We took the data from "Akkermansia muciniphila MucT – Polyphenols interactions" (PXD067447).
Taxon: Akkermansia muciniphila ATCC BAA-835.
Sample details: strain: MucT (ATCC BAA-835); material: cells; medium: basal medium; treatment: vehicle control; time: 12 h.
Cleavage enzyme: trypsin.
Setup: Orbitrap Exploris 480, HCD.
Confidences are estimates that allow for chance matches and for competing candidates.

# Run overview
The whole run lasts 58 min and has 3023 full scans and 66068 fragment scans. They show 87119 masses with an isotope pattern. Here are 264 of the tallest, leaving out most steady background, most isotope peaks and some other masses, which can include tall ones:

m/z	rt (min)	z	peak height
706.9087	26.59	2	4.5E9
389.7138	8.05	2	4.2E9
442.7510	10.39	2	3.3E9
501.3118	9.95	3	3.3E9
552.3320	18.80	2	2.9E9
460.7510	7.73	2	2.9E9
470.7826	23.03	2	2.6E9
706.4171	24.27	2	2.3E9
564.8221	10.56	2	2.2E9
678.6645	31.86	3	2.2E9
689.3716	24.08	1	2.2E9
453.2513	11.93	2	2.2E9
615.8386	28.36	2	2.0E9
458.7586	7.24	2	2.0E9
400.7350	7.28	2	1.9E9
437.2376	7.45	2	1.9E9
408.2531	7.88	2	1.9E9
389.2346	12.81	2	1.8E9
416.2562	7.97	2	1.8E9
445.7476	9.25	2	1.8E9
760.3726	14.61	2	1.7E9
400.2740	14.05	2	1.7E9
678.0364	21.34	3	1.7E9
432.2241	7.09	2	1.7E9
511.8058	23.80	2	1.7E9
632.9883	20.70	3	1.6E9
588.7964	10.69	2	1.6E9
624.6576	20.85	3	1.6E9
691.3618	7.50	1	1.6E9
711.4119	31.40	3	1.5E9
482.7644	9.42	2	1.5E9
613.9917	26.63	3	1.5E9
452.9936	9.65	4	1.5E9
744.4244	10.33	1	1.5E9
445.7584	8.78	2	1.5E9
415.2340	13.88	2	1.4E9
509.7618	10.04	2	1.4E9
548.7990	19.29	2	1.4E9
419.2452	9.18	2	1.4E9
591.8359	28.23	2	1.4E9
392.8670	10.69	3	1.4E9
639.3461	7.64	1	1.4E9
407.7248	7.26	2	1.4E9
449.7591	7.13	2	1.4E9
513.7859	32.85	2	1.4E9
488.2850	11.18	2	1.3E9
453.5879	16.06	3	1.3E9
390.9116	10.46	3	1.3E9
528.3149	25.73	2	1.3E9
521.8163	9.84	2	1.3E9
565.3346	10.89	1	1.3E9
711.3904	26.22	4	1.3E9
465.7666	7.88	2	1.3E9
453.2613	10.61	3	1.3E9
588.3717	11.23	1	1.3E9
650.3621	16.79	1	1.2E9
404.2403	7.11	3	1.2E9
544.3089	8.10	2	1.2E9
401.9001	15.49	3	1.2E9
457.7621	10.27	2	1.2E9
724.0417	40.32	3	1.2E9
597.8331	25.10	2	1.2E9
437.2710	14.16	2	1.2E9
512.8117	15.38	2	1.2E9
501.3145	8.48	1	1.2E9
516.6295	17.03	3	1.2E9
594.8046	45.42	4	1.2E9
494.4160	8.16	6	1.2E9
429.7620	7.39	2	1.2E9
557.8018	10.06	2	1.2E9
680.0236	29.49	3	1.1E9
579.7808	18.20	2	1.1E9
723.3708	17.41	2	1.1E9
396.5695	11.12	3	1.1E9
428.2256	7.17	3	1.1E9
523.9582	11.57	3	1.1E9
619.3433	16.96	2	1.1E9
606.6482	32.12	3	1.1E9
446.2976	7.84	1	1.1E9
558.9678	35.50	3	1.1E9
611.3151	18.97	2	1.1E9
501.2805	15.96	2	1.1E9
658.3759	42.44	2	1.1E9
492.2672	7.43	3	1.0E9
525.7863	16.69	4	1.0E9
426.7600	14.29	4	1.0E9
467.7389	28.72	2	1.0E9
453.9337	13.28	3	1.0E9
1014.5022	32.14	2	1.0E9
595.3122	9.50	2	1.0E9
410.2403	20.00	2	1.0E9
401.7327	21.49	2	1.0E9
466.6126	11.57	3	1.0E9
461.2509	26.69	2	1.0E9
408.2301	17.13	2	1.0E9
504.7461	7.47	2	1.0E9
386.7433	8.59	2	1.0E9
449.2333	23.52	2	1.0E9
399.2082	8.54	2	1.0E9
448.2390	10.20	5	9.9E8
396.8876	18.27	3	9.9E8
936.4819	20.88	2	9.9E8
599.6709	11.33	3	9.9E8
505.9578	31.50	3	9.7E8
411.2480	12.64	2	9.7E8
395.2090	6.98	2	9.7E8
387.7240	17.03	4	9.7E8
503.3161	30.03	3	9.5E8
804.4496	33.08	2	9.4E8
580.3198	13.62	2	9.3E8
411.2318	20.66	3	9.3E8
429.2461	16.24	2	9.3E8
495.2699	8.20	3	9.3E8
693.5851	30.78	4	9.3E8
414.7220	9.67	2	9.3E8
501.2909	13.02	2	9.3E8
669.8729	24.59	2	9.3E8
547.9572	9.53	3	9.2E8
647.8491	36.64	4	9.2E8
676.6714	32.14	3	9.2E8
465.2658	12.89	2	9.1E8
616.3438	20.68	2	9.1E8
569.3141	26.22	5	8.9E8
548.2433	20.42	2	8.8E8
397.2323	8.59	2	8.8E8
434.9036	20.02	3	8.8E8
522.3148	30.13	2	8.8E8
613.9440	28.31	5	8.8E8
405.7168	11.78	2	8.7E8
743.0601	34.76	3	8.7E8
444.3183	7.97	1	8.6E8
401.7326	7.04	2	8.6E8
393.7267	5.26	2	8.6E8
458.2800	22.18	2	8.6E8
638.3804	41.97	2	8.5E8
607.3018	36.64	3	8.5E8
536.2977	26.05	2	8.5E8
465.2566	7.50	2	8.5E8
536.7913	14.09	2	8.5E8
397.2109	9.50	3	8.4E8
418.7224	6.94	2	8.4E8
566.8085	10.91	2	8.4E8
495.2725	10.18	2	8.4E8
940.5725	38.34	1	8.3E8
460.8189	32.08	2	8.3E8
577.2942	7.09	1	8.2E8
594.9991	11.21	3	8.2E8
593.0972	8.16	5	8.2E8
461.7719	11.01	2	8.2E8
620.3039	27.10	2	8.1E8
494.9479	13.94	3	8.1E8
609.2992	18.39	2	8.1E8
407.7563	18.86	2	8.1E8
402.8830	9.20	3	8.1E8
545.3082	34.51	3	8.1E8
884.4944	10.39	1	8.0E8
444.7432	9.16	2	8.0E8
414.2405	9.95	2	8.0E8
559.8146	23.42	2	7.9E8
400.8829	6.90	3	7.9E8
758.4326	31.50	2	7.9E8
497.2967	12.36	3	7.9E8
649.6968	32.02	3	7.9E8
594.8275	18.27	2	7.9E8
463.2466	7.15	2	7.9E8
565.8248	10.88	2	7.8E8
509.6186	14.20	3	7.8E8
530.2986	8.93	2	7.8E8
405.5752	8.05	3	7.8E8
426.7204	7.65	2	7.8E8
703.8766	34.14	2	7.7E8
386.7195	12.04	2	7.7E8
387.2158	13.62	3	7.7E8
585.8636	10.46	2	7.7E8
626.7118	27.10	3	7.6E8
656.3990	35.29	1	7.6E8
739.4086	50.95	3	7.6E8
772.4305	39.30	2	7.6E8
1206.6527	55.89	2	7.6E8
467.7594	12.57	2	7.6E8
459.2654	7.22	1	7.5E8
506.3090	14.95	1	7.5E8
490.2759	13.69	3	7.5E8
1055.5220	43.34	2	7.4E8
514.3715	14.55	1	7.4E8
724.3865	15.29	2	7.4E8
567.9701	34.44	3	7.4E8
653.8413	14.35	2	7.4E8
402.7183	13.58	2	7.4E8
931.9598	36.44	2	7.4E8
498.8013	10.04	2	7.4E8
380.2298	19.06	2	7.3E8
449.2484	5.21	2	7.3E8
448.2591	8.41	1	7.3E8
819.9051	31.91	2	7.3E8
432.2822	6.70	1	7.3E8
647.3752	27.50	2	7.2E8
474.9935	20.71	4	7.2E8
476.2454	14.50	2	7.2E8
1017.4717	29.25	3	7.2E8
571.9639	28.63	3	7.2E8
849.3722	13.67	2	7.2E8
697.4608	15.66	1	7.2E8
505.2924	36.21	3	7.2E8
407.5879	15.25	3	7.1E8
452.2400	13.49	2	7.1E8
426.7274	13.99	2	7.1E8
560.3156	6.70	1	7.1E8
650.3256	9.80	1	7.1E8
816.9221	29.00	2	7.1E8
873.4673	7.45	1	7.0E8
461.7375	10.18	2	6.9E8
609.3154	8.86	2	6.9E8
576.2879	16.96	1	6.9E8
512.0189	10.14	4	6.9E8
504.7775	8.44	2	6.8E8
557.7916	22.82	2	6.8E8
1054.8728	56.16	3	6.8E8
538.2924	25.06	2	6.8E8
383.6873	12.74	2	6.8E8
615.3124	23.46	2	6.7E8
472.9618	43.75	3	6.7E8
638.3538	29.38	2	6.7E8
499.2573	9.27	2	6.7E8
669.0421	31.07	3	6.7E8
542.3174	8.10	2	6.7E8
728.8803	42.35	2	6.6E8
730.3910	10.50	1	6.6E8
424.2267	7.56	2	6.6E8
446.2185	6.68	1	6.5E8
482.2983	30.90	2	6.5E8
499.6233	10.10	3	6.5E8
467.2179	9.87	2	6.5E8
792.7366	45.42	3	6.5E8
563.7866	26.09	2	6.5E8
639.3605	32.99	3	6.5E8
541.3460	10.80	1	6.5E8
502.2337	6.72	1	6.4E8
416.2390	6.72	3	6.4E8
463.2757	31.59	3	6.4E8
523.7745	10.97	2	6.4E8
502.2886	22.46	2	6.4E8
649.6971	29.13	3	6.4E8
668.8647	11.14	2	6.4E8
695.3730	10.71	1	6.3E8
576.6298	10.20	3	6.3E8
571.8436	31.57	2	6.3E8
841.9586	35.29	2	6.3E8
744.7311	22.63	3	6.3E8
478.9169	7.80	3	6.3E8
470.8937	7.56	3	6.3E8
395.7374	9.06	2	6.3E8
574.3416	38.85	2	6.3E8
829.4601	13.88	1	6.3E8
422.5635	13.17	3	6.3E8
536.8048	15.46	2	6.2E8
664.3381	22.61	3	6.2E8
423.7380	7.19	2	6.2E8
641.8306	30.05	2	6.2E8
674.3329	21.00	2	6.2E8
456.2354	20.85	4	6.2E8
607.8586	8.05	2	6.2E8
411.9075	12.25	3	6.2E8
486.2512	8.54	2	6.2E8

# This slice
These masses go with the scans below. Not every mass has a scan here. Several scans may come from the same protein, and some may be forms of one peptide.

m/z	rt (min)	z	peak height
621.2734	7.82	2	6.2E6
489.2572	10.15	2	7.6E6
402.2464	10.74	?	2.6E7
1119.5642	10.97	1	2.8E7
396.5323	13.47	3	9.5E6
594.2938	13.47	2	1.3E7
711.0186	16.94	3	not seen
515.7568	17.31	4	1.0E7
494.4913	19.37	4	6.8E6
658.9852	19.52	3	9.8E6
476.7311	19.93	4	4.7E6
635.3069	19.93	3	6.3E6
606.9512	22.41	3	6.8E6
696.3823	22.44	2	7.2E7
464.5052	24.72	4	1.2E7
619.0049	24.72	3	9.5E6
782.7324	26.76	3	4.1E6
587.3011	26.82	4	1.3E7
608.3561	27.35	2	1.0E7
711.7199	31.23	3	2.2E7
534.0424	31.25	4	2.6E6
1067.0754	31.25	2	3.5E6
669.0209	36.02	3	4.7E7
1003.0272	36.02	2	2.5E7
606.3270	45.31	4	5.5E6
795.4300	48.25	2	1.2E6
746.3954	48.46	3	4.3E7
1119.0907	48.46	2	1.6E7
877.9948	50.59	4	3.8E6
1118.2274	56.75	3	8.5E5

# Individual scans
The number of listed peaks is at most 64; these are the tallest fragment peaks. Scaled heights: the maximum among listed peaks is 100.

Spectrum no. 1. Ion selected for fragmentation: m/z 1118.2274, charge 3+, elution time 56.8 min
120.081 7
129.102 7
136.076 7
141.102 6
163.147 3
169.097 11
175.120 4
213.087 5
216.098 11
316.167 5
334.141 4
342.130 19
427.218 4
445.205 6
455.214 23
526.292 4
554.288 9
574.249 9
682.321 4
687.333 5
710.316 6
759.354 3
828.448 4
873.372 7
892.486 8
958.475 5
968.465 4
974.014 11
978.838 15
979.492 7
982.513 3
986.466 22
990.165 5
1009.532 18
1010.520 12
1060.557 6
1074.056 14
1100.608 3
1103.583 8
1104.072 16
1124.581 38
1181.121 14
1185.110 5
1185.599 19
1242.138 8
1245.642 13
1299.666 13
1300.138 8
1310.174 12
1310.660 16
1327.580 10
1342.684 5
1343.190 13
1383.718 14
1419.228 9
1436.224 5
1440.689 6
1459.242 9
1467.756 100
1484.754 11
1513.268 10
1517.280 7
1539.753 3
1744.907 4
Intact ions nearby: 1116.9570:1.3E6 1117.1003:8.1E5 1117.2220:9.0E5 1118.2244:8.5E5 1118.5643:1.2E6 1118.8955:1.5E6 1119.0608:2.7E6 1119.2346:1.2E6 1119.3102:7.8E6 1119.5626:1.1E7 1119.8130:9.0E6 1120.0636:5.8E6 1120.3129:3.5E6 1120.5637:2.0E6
Sequence: TNIGPWSDLYSVGATFYALLTGNPPDRAEAR
Confidence: 60%
Peak identities: 1343.19 y25 2+ M+1; 1010.52 y19 2+; 216.10 b2; 1103.58 y21 2+; 136.08 imm(Y); 120.08 imm(F); 1185.11 y22 2+; 1342.68 y25 2+; 175.12 y1

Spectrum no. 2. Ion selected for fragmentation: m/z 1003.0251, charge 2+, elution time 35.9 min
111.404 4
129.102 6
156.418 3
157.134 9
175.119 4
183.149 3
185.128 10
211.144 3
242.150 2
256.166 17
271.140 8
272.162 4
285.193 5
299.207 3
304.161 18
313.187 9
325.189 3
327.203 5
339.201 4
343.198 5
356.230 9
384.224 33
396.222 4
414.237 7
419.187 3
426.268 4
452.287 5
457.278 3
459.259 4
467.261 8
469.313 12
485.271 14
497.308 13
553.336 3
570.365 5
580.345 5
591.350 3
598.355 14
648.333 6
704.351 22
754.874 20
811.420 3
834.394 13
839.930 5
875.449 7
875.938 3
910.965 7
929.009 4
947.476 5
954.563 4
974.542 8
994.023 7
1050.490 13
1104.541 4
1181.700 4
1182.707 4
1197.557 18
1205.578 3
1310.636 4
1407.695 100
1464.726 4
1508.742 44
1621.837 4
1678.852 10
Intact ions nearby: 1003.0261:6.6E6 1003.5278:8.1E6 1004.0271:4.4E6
Sequence: AIAAGITPIFCIGETKDER
Confidence: 99%
Peak identities: 1407.70 y12; 1508.74 y13; 384.22 b5; 704.35 y12 2+; 754.87 y13 2+; 1197.56 y10; 304.16 y2; 256.17 b3; 598.36 b7; 834.39 y7; 497.31 b6; 1050.49 y9; 469.31 a6; 185.13 b2; 1678.85 y15; 157.13 a2; 356.23 a5; 313.19 internal IAAG; 910.97 y17 2+; 875.45 y16 2+; 994.02 p-H2O 2+; 648.33 y5; 343.20 internal AGIT; 947.48 y8; 327.20 b4; 580.35 b7-H2O; 839.93 y15 2+; 570.37 a7; 1310.64 y11; 175.12 y1; 272.16 internal GIT; 1621.84 y14; 459.26 internal TPIF; 211.14 internal PI; 299.21 a4; 419.19 y3; 811.42 y14 2+; 183.15 internal PI-CO; 242.15 internal AGI

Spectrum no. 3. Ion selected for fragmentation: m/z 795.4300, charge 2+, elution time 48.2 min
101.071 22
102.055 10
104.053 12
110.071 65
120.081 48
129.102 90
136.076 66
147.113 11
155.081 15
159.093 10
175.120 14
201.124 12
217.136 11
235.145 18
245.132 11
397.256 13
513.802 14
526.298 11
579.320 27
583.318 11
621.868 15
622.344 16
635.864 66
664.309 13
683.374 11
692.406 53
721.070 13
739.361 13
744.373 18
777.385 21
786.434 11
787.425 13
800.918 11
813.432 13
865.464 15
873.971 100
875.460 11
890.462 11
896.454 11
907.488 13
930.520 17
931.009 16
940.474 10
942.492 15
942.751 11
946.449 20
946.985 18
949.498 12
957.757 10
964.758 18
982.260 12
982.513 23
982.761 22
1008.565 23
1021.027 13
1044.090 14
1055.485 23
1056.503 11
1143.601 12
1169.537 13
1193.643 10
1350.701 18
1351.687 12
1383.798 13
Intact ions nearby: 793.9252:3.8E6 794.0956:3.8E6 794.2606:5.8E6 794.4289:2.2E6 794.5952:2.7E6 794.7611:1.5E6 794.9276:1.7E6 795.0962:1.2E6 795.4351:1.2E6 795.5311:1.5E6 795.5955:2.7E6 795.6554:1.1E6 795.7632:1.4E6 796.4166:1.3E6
Sequence: no peptide assigned

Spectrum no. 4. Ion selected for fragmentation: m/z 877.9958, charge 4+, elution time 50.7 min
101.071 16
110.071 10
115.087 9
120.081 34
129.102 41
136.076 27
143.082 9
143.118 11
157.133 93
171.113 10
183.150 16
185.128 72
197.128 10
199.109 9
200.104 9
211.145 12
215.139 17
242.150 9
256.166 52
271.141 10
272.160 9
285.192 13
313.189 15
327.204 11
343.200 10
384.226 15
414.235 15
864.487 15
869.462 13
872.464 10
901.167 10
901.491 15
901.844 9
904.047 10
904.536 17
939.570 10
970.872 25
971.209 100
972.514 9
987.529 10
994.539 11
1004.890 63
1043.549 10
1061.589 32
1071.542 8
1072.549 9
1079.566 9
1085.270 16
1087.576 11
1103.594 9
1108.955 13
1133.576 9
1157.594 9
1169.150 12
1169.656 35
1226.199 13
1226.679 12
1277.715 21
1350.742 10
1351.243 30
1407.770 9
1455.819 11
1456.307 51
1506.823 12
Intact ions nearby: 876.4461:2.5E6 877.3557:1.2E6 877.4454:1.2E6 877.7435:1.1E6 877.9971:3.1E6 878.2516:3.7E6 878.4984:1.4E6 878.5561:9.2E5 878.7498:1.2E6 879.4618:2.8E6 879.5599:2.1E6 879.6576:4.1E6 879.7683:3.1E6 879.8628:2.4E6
Sequence: no reliable match

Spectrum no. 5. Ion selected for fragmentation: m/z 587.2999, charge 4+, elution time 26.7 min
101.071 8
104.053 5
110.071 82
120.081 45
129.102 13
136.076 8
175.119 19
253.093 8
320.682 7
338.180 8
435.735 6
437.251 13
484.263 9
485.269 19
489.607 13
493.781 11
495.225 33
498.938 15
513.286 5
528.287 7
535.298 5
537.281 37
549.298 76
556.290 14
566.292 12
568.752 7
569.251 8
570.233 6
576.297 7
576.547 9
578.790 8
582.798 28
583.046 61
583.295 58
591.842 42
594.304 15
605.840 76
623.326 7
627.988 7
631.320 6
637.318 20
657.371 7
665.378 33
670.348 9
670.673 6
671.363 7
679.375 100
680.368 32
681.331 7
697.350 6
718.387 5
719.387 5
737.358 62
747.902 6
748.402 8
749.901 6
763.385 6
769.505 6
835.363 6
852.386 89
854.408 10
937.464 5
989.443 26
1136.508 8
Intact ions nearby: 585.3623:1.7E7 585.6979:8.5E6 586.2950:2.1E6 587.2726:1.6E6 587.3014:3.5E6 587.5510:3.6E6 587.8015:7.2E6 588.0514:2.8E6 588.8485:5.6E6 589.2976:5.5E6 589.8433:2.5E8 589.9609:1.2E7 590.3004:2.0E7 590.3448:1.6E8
Sequence: RTPERVMVQIFHDGNEVYR
Confidence: 99%
Peak identities: 679.38 b11 2+; 852.39 y7; 110.07 imm(H); 605.84 b10 2+; 549.30 b9 2+; 737.36 y6; 583.05 p-NH3 4+; 583.30 p-NH3 4+ M+1; 120.08 imm(F); 537.28 b13 3+; 495.23 y8 2+; 582.80 p-H2O 4+; 989.44 y8; 637.32 b16 3+; 175.12 y1; 485.27 b8 2+; 498.94 b12 3+; 594.30 b15 3+; 556.29 b14 3+; 437.25 y3; 566.29 y4; 101.07 imm(Q); 136.08 imm(Y); 338.18 y2; 1136.51 y9; 253.09 internal HD; 748.40 b12 2+ M+1; 623.33 b5-NH3; 320.68 b5 2+; 435.74 b7 2+; 747.90 b12 2+; 835.36 y7-NH3; 104.05 imm(M)

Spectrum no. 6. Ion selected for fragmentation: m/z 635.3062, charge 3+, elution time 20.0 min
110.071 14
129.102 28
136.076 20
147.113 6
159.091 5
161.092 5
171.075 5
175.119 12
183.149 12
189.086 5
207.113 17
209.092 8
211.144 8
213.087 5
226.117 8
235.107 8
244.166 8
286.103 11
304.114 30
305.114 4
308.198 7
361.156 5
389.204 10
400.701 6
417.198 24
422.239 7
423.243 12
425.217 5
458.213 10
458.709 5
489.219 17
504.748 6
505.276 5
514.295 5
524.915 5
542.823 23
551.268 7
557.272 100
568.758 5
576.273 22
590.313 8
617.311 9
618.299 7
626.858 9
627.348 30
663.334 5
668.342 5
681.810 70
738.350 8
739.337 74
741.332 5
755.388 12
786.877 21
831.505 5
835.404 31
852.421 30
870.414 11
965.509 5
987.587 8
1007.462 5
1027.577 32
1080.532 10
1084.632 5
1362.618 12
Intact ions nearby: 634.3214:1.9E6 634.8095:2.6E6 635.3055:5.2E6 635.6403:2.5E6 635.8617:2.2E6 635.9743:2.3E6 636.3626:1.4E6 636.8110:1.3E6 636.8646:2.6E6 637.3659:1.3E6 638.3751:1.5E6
Sequence: YAPPIPEEHDSYCVKR
Confidence: 99%
Peak identities: 557.27 y14 3+; 681.81 y11 2+; 835.40 y14 2+; 786.88 y13 2+; 136.08 imm(Y); 207.11 a2; 110.07 imm(H); 1362.62 y11; 175.12 y1; 755.39 y6; 870.41 y7; 235.11 b2; 738.35 y12 2+; 308.20 internal PPI; 568.76 y9 2+; 663.33 internal PPIPEE

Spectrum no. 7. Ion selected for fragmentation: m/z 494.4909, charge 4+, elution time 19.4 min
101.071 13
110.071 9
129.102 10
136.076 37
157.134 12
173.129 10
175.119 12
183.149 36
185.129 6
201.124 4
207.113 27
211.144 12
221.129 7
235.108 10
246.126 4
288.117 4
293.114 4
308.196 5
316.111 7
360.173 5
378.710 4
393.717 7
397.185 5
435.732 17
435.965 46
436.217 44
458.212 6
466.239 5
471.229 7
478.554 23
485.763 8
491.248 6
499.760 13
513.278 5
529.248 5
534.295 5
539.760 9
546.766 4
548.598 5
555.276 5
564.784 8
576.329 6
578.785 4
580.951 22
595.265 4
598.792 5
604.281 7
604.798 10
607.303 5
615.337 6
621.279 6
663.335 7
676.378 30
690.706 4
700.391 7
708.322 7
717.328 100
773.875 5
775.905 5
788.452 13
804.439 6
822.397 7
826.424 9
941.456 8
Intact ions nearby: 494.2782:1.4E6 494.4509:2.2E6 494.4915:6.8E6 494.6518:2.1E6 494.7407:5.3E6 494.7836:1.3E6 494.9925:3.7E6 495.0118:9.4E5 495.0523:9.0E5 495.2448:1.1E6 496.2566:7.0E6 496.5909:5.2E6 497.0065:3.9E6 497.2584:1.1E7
Relative to scan 6, this peptide measures about 71.04 Da heavier. Recurring here: that scan's b2 and y1. Shifted by that mass, divided by the ion's charge: scan 6's y6 to 826.42, y7 to 941.46, y9 2+ to 604.28, y11 2+ to 717.33, y12 2+ to 773.88.
Sequence: YAPPIPEEHDSYC[+71.0371]VKR
Confidence: 70%
Peak identities: 717.33 y11 2+; 435.97 y14 4+; 436.22 y14 4+ M+1; 136.08 imm(Y); 183.15 internal PI-CO; 207.11 a2; 478.55 y11 3+; 580.95 y14 3+; 211.14 internal PI; 175.12 y1; 235.11 b2; 826.42 y6; 110.07 imm(H); 539.76 y8 2+; 941.46 y7; 604.28 y9 2+; 471.23 y7 2+; 822.40 y13 2+; 663.34 internal PPIPEE; 708.32 y11-H2O 2+; 576.33 y4; 773.88 y12 2+; 548.60 y13 3+; 534.30 internal PPIPE; 360.17 y8 3+; 308.20 internal PPI

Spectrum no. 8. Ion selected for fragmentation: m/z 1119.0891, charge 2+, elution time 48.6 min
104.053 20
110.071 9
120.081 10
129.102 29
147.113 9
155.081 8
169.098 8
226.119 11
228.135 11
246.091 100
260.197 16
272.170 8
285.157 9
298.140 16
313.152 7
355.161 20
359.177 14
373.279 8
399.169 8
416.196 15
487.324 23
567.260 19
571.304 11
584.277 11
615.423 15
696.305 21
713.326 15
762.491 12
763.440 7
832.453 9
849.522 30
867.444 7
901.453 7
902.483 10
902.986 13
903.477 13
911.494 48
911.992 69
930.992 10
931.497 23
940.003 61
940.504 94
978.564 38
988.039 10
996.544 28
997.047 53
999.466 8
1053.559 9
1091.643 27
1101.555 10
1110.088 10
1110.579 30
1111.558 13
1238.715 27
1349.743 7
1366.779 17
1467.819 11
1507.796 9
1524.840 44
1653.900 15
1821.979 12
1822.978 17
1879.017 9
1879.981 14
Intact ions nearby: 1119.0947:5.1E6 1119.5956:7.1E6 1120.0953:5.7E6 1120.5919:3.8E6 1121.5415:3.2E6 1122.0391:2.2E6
Sequence: MNIGPAEGTQFIESFKNLIK
Confidence: 99%
Peak identities: 246.09 b2; 940.50 y17 2+ M+1; 911.99 y16 2+ M+1; 940.00 y17 2+; 997.05 y18 2+ M+1; 911.49 y16 2+; 1524.84 y13; 978.56 y8; 849.52 y7; 1110.58 p-NH3 2+; 129.10 y1-H2O; 996.54 y18 2+; 1091.64 y9; 1238.72 y10; 931.50 y17-NH3 2+; 487.32 y4; 696.31 b7-NH3; 104.05 imm(M); 355.16 internal GPAE; 567.26 b6-NH3; 1822.98 y16 M+1; 1366.78 y11; 298.14 internal PAE; 260.20 y2; 713.33 b7; 1653.90 y14; 615.42 y5; 416.20 b4; 359.18 b3; 902.99 y16-NH3 2+; 1821.98 y16; 762.49 y6; 1467.82 y12; 228.14 internal NI; 584.28 b6; 226.12 internal GPA; 1110.09 p-H2O 2+; 902.48 y16-H2O 2+; 120.08 imm(F); 988.04 y18-NH3 2+; 930.99 y17-H2O 2+; 285.16 internal NIG; 147.11 y1; 1053.56 y19 2+; 1507.80 y13-NH3; 1879.02 y17; 999.47 b10; 169.10 internal PA; 373.28 y3; 399.17 b4-NH3; 155.08 internal GP; 1349.74 y11-NH3

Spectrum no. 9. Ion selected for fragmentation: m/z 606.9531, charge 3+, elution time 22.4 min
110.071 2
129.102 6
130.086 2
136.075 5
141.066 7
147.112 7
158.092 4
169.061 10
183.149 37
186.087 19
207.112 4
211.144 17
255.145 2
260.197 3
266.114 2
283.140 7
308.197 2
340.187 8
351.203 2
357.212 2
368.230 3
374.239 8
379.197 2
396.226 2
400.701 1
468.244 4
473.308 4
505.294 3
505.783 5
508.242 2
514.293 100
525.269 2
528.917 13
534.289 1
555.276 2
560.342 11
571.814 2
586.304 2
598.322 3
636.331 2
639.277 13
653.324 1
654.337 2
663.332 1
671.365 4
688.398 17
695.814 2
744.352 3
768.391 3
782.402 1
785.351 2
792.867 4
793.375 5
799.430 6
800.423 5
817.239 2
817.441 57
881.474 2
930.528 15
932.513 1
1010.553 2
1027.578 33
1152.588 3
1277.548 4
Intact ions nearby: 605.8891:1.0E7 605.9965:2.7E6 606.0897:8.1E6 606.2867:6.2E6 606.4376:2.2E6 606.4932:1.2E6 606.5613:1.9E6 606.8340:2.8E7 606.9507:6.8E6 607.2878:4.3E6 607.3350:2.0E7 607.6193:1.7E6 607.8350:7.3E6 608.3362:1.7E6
Sequence: YAPPIPEEHDSYC[+71.0371]VK
Confidence: 35%
Peak identities: 528.92 y13 3+; 639.28 y10 2+; 147.11 y1; 129.10 y1-H2O; 136.08 imm(Y); 793.38 y13 2+ M+1; 207.11 a2; 1277.55 y10; 792.87 y13 2+; 768.39 b7; 744.35 y12 2+; 785.35 y6; 110.07 imm(H); 130.09 y1-NH3; 695.81 y11 2+

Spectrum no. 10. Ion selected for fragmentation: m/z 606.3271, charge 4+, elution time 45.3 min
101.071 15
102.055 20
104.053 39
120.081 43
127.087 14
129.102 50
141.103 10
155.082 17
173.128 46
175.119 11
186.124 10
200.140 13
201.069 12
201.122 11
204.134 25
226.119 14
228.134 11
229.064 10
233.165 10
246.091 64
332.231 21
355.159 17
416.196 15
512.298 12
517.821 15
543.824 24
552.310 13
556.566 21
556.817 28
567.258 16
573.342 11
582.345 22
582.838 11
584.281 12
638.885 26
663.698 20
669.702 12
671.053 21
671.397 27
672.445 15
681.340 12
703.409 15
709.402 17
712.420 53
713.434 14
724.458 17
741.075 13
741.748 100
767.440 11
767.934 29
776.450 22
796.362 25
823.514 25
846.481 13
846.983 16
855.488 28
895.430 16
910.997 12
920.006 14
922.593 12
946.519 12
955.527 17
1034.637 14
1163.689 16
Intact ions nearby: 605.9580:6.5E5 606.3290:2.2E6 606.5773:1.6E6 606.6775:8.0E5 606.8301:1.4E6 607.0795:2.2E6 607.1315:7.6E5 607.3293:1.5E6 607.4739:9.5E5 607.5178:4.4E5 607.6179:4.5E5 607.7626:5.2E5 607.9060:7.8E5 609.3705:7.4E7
Against scan 8, the neutral mass is about 185.12 Da heavier. Recurring here: scan 8's b2, b4 and b6. Moved by the same mass: scan 8's y1 to 332.23 (y3 here), y4 to 672.45 (y6 here), y7 to 1034.64 (y9 here), y8 to 1163.69 (y10 here).
Sequence: MNIGPAEGTQFIESFKNLIKGK
Confidence: 99%
Peak identities: 246.09 b2; 712.42 y12 2+; 129.10 y1-H2O; 120.08 imm(F); 104.05 imm(M); 767.93 y13-NH3 2+; 855.49 y15 2+; 638.89 y11 2+; 204.13 y2; 582.35 y10 2+; 776.45 y13 2+; 332.23 y3; 102.06 imm(E); 155.08 internal GP; 355.16 internal GPAE; 955.53 y17 2+; 1163.69 y10; 567.26 b6-NH3; 846.98 y15-H2O 2+ M+1; 517.82 y9 2+; 672.45 y6; 703.41 y12-H2O 2+; 101.07 imm(Q); 416.20 b4; 920.01 y16 2+; 1034.64 y9; 127.09 internal GP-CO; 226.12 internal GPA; 200.14 internal NI-CO; 846.48 y15-H2O 2+; 584.28 b6; 669.70 y18 3+; 911.00 y16-H2O 2+; 946.52 y17-H2O 2+; 228.13 internal NI; 767.44 y13-H2O 2+; 573.34 y10-H2O 2+; 229.06 b2-NH3; 186.12 y2-H2O
Likely also present: LRNIGGLVVVDFIDMR (3+, m/z 606.35): 175.12 y1; 681.34 y5; 796.36 y6; 823.51 b8; 895.43 y7

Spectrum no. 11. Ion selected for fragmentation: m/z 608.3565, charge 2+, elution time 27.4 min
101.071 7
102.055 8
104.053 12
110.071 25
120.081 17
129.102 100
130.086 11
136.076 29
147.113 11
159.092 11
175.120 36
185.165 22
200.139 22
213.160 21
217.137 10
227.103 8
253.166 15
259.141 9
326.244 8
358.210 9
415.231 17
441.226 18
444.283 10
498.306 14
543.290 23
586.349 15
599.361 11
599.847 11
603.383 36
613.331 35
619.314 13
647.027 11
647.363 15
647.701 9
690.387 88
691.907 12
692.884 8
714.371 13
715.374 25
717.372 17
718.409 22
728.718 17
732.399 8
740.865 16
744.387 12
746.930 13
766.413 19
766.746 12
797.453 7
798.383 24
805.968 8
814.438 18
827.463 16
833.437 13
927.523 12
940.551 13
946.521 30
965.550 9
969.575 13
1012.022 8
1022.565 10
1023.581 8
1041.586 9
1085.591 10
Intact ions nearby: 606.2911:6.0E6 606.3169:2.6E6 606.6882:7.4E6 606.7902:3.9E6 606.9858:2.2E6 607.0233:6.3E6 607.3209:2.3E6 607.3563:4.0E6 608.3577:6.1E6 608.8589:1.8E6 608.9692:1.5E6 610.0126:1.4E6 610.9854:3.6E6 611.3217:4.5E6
Sequence: LRLDDTILTR
Confidence: 99%
Peak identities: 603.38 y5; 175.12 y1; 613.33 b5; 946.52 y8; 718.41 y6; 827.46 b7; 253.17 b2-NH3; 498.31 b4; 940.55 b8; 833.44 y7; 599.85 p-NH3 2+; 1085.59 y9-NH3; 259.14 y2-NH3; 1041.59 b9; 1023.58 b9-H2O

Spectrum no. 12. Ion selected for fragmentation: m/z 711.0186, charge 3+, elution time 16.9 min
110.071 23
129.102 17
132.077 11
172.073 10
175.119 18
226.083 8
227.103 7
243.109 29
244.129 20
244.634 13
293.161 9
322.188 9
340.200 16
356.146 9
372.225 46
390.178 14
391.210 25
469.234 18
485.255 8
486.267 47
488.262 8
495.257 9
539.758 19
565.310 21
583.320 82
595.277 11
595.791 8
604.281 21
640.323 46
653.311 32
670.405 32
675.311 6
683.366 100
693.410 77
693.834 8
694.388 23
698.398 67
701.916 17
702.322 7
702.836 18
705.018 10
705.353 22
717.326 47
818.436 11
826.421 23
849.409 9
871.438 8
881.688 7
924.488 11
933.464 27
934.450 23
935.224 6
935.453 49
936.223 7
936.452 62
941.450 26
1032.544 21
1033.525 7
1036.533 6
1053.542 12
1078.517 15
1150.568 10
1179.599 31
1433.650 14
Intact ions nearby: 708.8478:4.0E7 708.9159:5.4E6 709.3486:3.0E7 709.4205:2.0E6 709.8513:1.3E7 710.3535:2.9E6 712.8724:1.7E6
Sequence: RYAPPIPEEHDSYC[+71.0371]VKR
Confidence: 70%
Peak identities: 698.40 b6; 717.33 y11 2+; 670.41 a6; 653.31 b11 2+; 941.45 y7; 391.21 b3; 826.42 y6; 110.07 imm(H); 705.35 p-NH3 3+; 604.28 y9 2+; 539.76 y8 2+; 175.12 y1; 1078.52 y8; 1433.65 y11; 244.63 b4 2+; 1053.54 b9; 595.28 y9-H2O 2+; 924.49 b8; 705.02 p-H2O 3+; 356.15 internal PEE; 293.16 b5 2+; 488.26 b4; 595.79 b10 2+

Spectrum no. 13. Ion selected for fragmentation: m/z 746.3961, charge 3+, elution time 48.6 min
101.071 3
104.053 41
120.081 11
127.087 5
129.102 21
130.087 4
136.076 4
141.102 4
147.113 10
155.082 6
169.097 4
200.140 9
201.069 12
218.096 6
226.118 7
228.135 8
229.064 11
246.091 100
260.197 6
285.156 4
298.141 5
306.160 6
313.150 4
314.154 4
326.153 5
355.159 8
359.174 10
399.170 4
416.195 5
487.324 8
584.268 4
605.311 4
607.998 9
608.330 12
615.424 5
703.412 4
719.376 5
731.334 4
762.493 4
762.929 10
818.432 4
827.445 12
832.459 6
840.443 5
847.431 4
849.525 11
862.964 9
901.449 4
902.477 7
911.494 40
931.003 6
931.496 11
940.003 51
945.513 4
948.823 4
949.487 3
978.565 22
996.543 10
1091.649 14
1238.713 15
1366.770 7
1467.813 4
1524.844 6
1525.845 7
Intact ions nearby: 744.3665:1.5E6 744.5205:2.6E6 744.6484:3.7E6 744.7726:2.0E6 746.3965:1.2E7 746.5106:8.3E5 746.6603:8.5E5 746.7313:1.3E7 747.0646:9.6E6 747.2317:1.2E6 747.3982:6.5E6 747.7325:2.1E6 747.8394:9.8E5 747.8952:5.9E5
The same neutral mass as scan 8, at another charge and at about the same time. Recurring here: scan 8's y9, y10, y11, y12, y13, y16 2+, y17 2+ and y18 2+.
Sequence: MNIGPAEGTQFIESFKNLIK
Confidence: 99%
Peak identities: 246.09 b2; 940.00 y17 2+; 104.05 imm(M); 911.49 y16 2+; 978.57 y8; 129.10 y1-H2O; 1238.71 y10; 1091.65 y9; 827.45 y14 2+; 229.06 b2-NH3; 849.53 y7; 120.08 imm(F); 931.50 y17-NH3 2+; 996.54 y18 2+; 762.93 y13 2+; 147.11 y1; 359.17 b3; 862.96 y15 2+; 200.14 internal NI-CO; 355.16 internal GPAE; 228.14 internal NI; 487.32 y4; 902.48 y16-H2O 2+; 1366.77 y11; 1525.85 y13 M+1; 226.12 internal GPA; 1524.84 y13; 260.20 y2; 218.10 a2; 931.00 y17-H2O 2+; 155.08 internal GP; 416.20 b4; 615.42 y5; 127.09 internal GP-CO; 298.14 internal PAE; 169.10 internal PA; 399.17 b4-NH3; 818.43 y14-H2O 2+; 285.16 internal NIG; 130.09 y1-NH3; 141.10 internal PA-CO; 584.27 internal PAEGTQ; 1467.81 y12; 762.49 y6; 101.07 imm(Q)

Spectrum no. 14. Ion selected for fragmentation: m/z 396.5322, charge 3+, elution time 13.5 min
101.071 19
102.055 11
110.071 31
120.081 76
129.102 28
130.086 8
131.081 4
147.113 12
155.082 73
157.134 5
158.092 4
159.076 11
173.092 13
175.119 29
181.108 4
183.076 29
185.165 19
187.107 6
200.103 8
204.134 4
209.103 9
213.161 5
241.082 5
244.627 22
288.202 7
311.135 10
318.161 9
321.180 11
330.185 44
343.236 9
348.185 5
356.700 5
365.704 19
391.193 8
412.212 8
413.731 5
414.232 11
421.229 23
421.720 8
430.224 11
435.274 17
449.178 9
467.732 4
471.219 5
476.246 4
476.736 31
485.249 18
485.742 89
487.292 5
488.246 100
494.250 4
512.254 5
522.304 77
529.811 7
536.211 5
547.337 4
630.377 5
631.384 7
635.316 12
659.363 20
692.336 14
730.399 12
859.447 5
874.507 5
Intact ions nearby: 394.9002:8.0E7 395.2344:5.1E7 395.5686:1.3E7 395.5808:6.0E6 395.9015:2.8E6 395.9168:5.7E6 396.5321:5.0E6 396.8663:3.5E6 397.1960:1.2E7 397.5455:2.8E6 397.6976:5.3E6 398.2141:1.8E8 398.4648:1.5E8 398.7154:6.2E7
Sequence: EAQEAHSFIR
Confidence: 99%
Peak identities: 485.74 y8-NH3 2+; 522.30 y4; 120.08 imm(F); 330.19 y5 2+; 110.07 imm(H); 183.08 b2-H2O; 175.12 y1; 659.36 y5; 365.70 y6 2+; 101.07 imm(Q); 485.25 y8-H2O 2+; 435.27 y3; 173.09 a2; 730.40 y6; 321.18 y5-H2O 2+; 102.06 a1; 430.22 y7 2+; 311.14 b3-H2O; 209.10 internal AH; 200.10 internal AQ; 288.20 y2; 859.45 y7; 356.70 y6-H2O 2+; 181.11 internal AH-CO; 158.09 y1-NH3; 494.25 y8 2+
Likely also present: TGFPTDR (2+, m/z 397.20): 159.08 b2; 391.19 y3; 488.25 y4; 635.32 y5; 692.34 y6

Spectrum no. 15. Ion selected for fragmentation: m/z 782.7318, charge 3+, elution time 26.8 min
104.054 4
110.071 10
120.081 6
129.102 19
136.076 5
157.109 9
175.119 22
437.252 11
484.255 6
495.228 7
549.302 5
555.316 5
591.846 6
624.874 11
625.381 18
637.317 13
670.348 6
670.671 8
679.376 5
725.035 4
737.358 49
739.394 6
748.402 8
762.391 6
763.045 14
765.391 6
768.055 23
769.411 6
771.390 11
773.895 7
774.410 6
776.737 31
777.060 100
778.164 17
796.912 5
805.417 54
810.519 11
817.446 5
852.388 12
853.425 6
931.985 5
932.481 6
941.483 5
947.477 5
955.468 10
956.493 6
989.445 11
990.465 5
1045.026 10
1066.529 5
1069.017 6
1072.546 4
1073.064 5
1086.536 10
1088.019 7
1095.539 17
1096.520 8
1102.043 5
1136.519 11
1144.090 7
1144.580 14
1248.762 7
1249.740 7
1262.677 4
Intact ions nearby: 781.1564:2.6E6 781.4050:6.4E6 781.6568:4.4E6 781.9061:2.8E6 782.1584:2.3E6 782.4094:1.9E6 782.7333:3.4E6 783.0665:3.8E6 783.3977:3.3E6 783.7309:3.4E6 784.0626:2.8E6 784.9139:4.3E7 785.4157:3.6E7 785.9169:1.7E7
Same neutral mass as scan 5, in a different charge state and at about the same time. Shared peaks include scan 5's b11 2+, y1, y3, y6, y7, y8, y8 2+ and y9.
Sequence: RTPERVMVQIFHDGNEVYR
Confidence: 99%
Peak identities: 777.06 p-NH3 3+; 805.42 b13 2+; 737.36 y6; 776.74 p-H2O 3+; 175.12 y1; 1095.54 y18 2+; 852.39 y7; 989.45 y8; 437.25 y3; 1136.52 y9; 955.47 b16 2+; 110.07 imm(H); 1086.54 b18 2+; 1045.03 y17 2+; 157.11 y1-H2O; 495.23 y8 2+; 932.48 y15 2+ M+1; 853.43 b7-NH3; 739.39 b12-NH3 2+; 120.08 imm(F); 484.26 b4; 549.30 b9 2+; 136.08 imm(Y); 931.99 y15 2+; 679.38 b11 2+; 796.91 b13-NH3 2+; 104.05 imm(M)

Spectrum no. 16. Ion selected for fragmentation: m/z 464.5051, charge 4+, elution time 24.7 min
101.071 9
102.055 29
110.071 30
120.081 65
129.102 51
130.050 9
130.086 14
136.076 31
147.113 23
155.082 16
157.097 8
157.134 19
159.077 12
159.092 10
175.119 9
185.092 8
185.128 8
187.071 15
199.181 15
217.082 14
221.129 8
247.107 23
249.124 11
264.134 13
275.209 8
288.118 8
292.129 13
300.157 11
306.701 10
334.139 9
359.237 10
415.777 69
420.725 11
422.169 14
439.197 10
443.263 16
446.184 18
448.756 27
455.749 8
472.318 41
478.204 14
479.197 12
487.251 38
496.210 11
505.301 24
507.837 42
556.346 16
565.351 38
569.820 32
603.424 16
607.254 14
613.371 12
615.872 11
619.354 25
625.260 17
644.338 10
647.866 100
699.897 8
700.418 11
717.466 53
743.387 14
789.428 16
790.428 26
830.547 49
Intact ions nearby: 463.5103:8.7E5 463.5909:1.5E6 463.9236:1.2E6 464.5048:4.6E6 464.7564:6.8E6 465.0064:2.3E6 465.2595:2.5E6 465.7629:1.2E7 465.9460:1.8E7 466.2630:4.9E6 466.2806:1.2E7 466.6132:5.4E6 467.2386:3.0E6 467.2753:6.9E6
Sequence: QYFGETDAIINSKIKK
Confidence: 99%
Peak identities: 415.78 y7 2+; 120.08 imm(F); 717.47 y6; 129.10 y1-H2O; 830.55 y7; 507.84 y9 2+; 472.32 y8 2+; 565.35 y10 2+; 136.08 imm(Y); 102.06 imm(E); 147.11 y1; 157.13 internal AI-CO; 625.26 b5; 556.35 y10-H2O 2+; 443.26 internal INSK; 603.42 y5; 187.07 internal GE; 478.20 b4-H2O; 422.17 b3-NH3; 217.08 internal TD; 130.09 y1-NH3; 607.25 b5-H2O; 292.13 b2; 264.13 a2; 479.20 b4-NH3; 159.08 internal GE-CO; 300.16 internal DAI; 615.87 y11 2+; 359.24 y6 2+; 439.20 b3; 101.07 a1; 334.14 internal FGE; 699.90 y13-H2O 2+; 185.13 internal AI; 275.21 y2; 288.12 internal GET

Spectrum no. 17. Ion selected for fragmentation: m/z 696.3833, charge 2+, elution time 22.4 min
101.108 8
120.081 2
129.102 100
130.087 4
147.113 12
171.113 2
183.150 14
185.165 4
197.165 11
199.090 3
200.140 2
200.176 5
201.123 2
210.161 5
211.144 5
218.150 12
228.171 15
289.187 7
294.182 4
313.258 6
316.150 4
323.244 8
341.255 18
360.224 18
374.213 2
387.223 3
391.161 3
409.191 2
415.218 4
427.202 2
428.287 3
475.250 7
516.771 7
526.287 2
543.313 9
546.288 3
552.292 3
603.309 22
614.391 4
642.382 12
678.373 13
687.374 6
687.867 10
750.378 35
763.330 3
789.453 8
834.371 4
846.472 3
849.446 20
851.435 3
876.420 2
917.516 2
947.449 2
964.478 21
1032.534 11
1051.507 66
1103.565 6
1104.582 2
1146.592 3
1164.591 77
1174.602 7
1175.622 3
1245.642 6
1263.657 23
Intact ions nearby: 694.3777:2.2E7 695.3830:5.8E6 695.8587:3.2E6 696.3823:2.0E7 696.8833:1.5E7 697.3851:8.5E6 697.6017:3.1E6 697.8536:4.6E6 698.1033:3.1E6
Sequence: KVISDVFGADAAAK
Confidence: 99%
Peak identities: 129.10 y1-H2O; 1164.59 y12; 1051.51 y11; 750.38 y8; 1263.66 y13; 603.31 y7; 964.48 y10; 849.45 y9; 341.26 b3; 360.22 y4; 228.17 b2; 147.11 y1; 218.15 y2; 642.38 b6; 1032.53 b10; 687.87 p-NH3 2+; 543.31 b5; 323.24 b3-H2O; 789.45 b7; 101.11 a1; 475.25 y5; 516.77 b10 2+; 289.19 y3; 1174.60 b12; 687.37 p-H2O 2+; 313.26 a3; 1245.64 b13; 1103.57 b11; 211.14 b2-NH3; 210.16 b2-H2O; 200.18 a2; 415.22 internal VISD; 130.09 y1-NH3; 614.39 a6; 316.15 internal ISD; 546.29 y6; 428.29 b4; 552.29 b11 2+; 846.47 b8; 391.16 internal FGAD; 917.52 b9; 200.14 y2-H2O; 201.12 y2-NH3; 526.29 b5-NH3; 120.08 imm(F); 947.45 y10-NH3

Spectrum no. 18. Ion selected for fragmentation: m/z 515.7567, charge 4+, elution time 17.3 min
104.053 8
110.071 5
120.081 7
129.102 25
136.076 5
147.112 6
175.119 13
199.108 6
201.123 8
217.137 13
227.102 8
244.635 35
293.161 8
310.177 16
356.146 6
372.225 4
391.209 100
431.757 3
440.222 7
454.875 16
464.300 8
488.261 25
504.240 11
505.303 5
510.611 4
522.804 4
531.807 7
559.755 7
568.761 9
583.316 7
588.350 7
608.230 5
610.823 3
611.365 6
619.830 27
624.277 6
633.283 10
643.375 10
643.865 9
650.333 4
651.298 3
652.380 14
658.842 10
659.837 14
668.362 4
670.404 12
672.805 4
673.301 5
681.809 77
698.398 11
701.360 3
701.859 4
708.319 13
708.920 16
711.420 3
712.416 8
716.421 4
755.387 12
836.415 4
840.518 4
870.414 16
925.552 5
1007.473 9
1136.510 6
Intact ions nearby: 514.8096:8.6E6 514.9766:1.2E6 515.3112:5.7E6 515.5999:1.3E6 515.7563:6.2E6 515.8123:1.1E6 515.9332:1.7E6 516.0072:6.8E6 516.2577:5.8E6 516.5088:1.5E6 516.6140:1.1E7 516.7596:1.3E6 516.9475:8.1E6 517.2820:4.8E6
Relative to scan 6, this peptide measures about 156.10 Da heavier. The peaks in common include that scan's y1, y6, y7, y9 2+ and y11 2+. Moved by the same mass: scan 6's b2 to 391.21 (b3 here).
Sequence: RYAPPIPEEHDSYCVKR
Confidence: 99%
Peak identities: 391.21 b3; 681.81 y11 2+; 244.64 b4 2+; 488.26 b4; 454.88 y11 3+; 870.41 y7; 175.12 y1; 755.39 y6; 670.40 a6; 504.24 y8 2+; 698.40 b6; 633.28 y10 2+; 568.76 y9 2+; 1007.47 y8; 227.10 internal PE; 293.16 b5 2+; 559.76 y9-H2O 2+; 1136.51 y9; 356.15 internal PEE; 624.28 y10-H2O 2+; 199.11 internal PE-CO; 110.07 imm(H); 608.23 internal PEEHD; 673.30 y11-NH3 2+; 136.08 imm(Y); 668.36 y5; 672.81 y11-H2O 2+
Likely also present: RPPIFTKGPEDYK (3+, m/z 516.61): 147.11 y1; 310.18 y2; 464.30 b4; 611.37 b5; 651.30 y5; 708.32 y6; 712.42 b6; 836.42 y7

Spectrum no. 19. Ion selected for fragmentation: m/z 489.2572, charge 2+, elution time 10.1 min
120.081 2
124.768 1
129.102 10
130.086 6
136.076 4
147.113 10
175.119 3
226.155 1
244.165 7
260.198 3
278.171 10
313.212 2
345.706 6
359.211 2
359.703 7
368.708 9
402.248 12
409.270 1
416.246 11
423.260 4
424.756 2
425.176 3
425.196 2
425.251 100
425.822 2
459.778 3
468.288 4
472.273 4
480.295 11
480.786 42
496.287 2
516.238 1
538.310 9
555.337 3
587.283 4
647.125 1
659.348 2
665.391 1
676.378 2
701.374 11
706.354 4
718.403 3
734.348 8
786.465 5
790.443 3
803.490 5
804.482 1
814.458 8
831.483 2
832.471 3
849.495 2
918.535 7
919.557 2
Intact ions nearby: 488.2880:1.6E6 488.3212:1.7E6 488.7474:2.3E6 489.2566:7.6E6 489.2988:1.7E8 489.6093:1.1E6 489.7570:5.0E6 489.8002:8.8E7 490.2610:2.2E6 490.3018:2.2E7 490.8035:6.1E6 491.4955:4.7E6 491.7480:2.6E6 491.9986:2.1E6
Sequence: RTEEAFPK
Confidence: 90%
Peak identities: 129.10 y1-H2O; 147.11 y1; 734.35 b6; 244.17 y2; 130.09 y1-NH3; 706.35 a6; 587.28 b5; 120.08 imm(F); 516.24 b4; 226.16 y2-H2O

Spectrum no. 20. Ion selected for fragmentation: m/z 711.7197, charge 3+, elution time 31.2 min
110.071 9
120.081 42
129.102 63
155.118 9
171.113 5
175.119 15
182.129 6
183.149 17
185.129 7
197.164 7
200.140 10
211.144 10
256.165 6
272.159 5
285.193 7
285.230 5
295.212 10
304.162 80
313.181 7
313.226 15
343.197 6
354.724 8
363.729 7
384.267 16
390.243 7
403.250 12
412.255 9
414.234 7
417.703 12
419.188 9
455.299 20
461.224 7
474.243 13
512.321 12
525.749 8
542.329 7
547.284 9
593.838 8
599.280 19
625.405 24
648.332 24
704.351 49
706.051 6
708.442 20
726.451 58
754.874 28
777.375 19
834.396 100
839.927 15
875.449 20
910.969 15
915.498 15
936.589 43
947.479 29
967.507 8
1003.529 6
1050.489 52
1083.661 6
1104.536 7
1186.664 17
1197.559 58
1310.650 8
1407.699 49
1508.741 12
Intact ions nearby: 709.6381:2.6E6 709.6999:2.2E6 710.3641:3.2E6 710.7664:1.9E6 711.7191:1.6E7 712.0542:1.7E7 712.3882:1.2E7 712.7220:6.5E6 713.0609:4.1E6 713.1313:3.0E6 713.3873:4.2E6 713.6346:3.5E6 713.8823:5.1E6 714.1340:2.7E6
Against scan 2, the neutral mass is about 128.10 Da heavier. The peaks in common include scan 2's y11, y12, y12 2+, y13, y13 2+, y15 2+, y16 2+ and y17 2+. Shifted by that mass: that scan's b2 to 313.23 (b3 here), b4 to 455.30 (b5 here), b5 to 512.32 (b6 here), b6 to 625.41 (b7 here), b7 to 726.45 (b8 here).
Sequence: KAIAAGITPIFCIGETKDER
Confidence: 99%
Peak identities: 834.40 y7; 304.16 y2; 1197.56 y10; 726.45 b8; 1050.49 y9; 704.35 y12 2+; 1407.70 y12; 936.59 b10; 120.08 imm(F); 947.48 y8; 754.87 y13 2+; 625.41 b7; 648.33 y5; 455.30 b5; 708.44 b8-H2O; 875.45 y16 2+; 599.28 y10 2+; 777.38 y6; 1186.66 b12; 183.15 internal PI-CO; 313.23 b3; 910.97 y17 2+; 915.50 b18 2+; 175.12 y1; 839.93 y15 2+; 474.24 y8 2+; 403.25 b9-H2O 2+; 512.32 b6; 417.70 y7 2+; 1508.74 y13; 200.14 b2; 295.21 b3-H2O; 211.14 internal PI; 412.26 b9 2+; 547.28 y4; 419.19 y3; 1310.65 y11; 525.75 y9 2+; 354.72 b8-H2O 2+; 967.51 y18 2+; 593.84 b12 2+; 461.22 internal PIFC; 542.33 b11 2+; 185.13 internal AI; 363.73 b8 2+; 1083.66 b11; 343.20 internal AGIT; 256.17 internal AIA; 182.13 b2-H2O; 285.23 a3; 171.11 internal GI; 272.16 internal GIT

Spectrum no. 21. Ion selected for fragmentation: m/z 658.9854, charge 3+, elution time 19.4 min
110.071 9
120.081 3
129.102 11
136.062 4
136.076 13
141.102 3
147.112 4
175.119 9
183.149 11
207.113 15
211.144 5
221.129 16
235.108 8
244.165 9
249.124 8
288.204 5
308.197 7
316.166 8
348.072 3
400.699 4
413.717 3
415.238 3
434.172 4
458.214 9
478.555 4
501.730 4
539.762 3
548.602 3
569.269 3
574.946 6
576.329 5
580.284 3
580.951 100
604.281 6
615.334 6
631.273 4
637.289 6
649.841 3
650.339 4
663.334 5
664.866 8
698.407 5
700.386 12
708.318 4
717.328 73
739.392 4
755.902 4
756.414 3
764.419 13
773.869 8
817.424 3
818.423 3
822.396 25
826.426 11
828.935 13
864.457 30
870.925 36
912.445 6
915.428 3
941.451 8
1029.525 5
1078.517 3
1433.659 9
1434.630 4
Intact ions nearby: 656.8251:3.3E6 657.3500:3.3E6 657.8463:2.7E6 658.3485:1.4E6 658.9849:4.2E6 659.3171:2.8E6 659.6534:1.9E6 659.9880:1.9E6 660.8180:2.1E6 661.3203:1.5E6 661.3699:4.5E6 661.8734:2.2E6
Compared with scan 6, this peptide measures about 71.04 Da heavier. Recurring here: scan 6's b2 and y1. Moved by the same mass, divided by the ion's charge: scan 6's y6 to 826.43, y7 to 941.45, y9 2+ to 604.28, y11 to 1433.66, y11 2+ to 717.33.
Sequence: YAPPIPEEHDSYC[+71.0371]VKR
Confidence: 75%
Peak identities: 580.95 y14 3+; 717.33 y11 2+; 870.93 y14 2+; 822.40 y13 2+; 207.11 a2; 136.08 imm(Y); 826.43 y6; 183.15 internal PI-CO; 175.12 y1; 1433.66 y11; 110.07 imm(H); 235.11 b2; 773.87 y12 2+; 941.45 y7; 308.20 internal PPI; 604.28 y9 2+; 663.33 internal PPIPEE; 576.33 y4; 211.14 internal PI; 739.39 y5; 708.32 y11-H2O 2+; 548.60 y13 3+; 413.72 y6 2+; 539.76 y8 2+; 1078.52 y8

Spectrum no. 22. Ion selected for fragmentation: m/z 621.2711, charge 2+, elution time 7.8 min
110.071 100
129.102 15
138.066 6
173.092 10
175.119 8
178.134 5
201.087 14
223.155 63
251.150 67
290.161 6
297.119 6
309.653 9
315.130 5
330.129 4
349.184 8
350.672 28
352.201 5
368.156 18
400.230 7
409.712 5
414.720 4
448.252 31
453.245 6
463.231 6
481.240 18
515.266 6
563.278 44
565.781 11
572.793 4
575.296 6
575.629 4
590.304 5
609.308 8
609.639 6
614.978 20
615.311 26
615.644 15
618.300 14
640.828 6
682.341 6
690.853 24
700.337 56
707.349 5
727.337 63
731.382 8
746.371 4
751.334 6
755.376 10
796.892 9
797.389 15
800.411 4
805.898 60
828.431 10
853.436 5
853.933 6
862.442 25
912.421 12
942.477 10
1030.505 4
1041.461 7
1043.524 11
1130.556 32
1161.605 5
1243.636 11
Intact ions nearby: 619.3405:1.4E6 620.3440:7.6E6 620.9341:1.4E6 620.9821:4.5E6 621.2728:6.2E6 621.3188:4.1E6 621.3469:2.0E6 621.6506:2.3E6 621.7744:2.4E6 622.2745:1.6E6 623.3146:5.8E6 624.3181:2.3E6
Sequence: AEEGQPDDQPR
Confidence: 80%
Peak identities: 727.34 y6; 201.09 b2; 912.42 y8; 173.09 a2; 175.12 y1; 1041.46 y9; 400.23 y3; 330.13 b3

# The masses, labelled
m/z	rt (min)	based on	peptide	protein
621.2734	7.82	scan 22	AEEGQPDDQPR (uncertain)	non-specific serine/threonine protein kinase (B2ULD6), if the peptide is right
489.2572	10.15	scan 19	RTEEAFPK	non-specific serine/threonine protein kinase (B2ULD6)
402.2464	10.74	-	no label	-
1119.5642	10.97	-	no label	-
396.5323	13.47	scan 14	EAQEAHSFIR	tpiA
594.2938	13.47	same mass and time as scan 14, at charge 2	EAQEAHSFIR	tpiA
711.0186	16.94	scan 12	RYAPPIPEEHDSYC[+71.0371]VKR (uncertain)	Uncharacterized protein (B2UMR9), if the peptide is right
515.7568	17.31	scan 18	RYAPPIPEEHDSYCVKR	Uncharacterized protein (B2UMR9)
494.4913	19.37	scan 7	YAPPIPEEHDSYC[+71.0371]VKR (uncertain)	Uncharacterized protein (B2UMR9), if the peptide is right
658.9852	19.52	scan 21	YAPPIPEEHDSYC[+71.0371]VKR (uncertain)	Uncharacterized protein (B2UMR9), if the peptide is right
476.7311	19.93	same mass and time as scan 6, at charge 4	YAPPIPEEHDSYCVKR	Uncharacterized protein (B2UMR9)
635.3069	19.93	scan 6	YAPPIPEEHDSYCVKR	Uncharacterized protein (B2UMR9)
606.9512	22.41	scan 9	YAPPIPEEHDSYC[+71.0371]VK (only a guess)	Uncharacterized protein (B2UMR9), if the peptide is right
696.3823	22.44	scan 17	KVISDVFGADAAAK	tpiA
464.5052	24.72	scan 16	QYFGETDAIINSKIKK	tpiA
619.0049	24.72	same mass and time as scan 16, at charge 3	QYFGETDAIINSKIKK	tpiA
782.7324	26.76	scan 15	RTPERVMVQIFHDGNEVYR	Uncharacterized protein (B2UMR9)
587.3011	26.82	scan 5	RTPERVMVQIFHDGNEVYR	Uncharacterized protein (B2UMR9)
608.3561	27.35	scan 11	LRLDDTILTR	non-specific serine/threonine protein kinase (B2ULD6)
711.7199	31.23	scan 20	KAIAAGITPIFCIGETKDER	tpiA
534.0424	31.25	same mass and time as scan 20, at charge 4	KAIAAGITPIFCIGETKDER	tpiA
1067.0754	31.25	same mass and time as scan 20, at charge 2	KAIAAGITPIFCIGETKDER	tpiA
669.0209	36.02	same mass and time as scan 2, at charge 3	AIAAGITPIFCIGETKDER	tpiA
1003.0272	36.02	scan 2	AIAAGITPIFCIGETKDER	tpiA
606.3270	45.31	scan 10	MNIGPAEGTQFIESFKNLIKGK	tpiA
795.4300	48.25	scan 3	no label	-
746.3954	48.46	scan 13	MNIGPAEGTQFIESFKNLIK	tpiA
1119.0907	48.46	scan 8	MNIGPAEGTQFIESFKNLIK	tpiA
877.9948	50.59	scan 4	no label	-
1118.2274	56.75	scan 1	TNIGPWSDLYSVGATFYALLTGNPPDRAEAR (uncertain)	non-specific serine/threonine protein kinase (B2ULD6), if the peptide is right

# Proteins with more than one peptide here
- Scans 2, 8, 10, 13, 14, 16, 17 and 20: 7 peptides of Triosephosphate isomerase (tpiA, B2UP29). These scans cover residues 13-34, 103-137 and 185-208 of its 254 residues.
- Scans 5, 6, 15 and 18: 3 peptides of Uncharacterized protein (Amuc_0283, B2UMR9). These scans cover residues 44-78 of its 87 residues. Scans 7, 9, 12 and 21 may belong here too.
- Scans 11 and 19: 2 peptides of non-specific serine/threonine protein kinase (Amuc_0080, B2ULD6). These scans cover residues 498-507 and 608-615 of its 928 residues. Scans 1 and 22 may belong here too.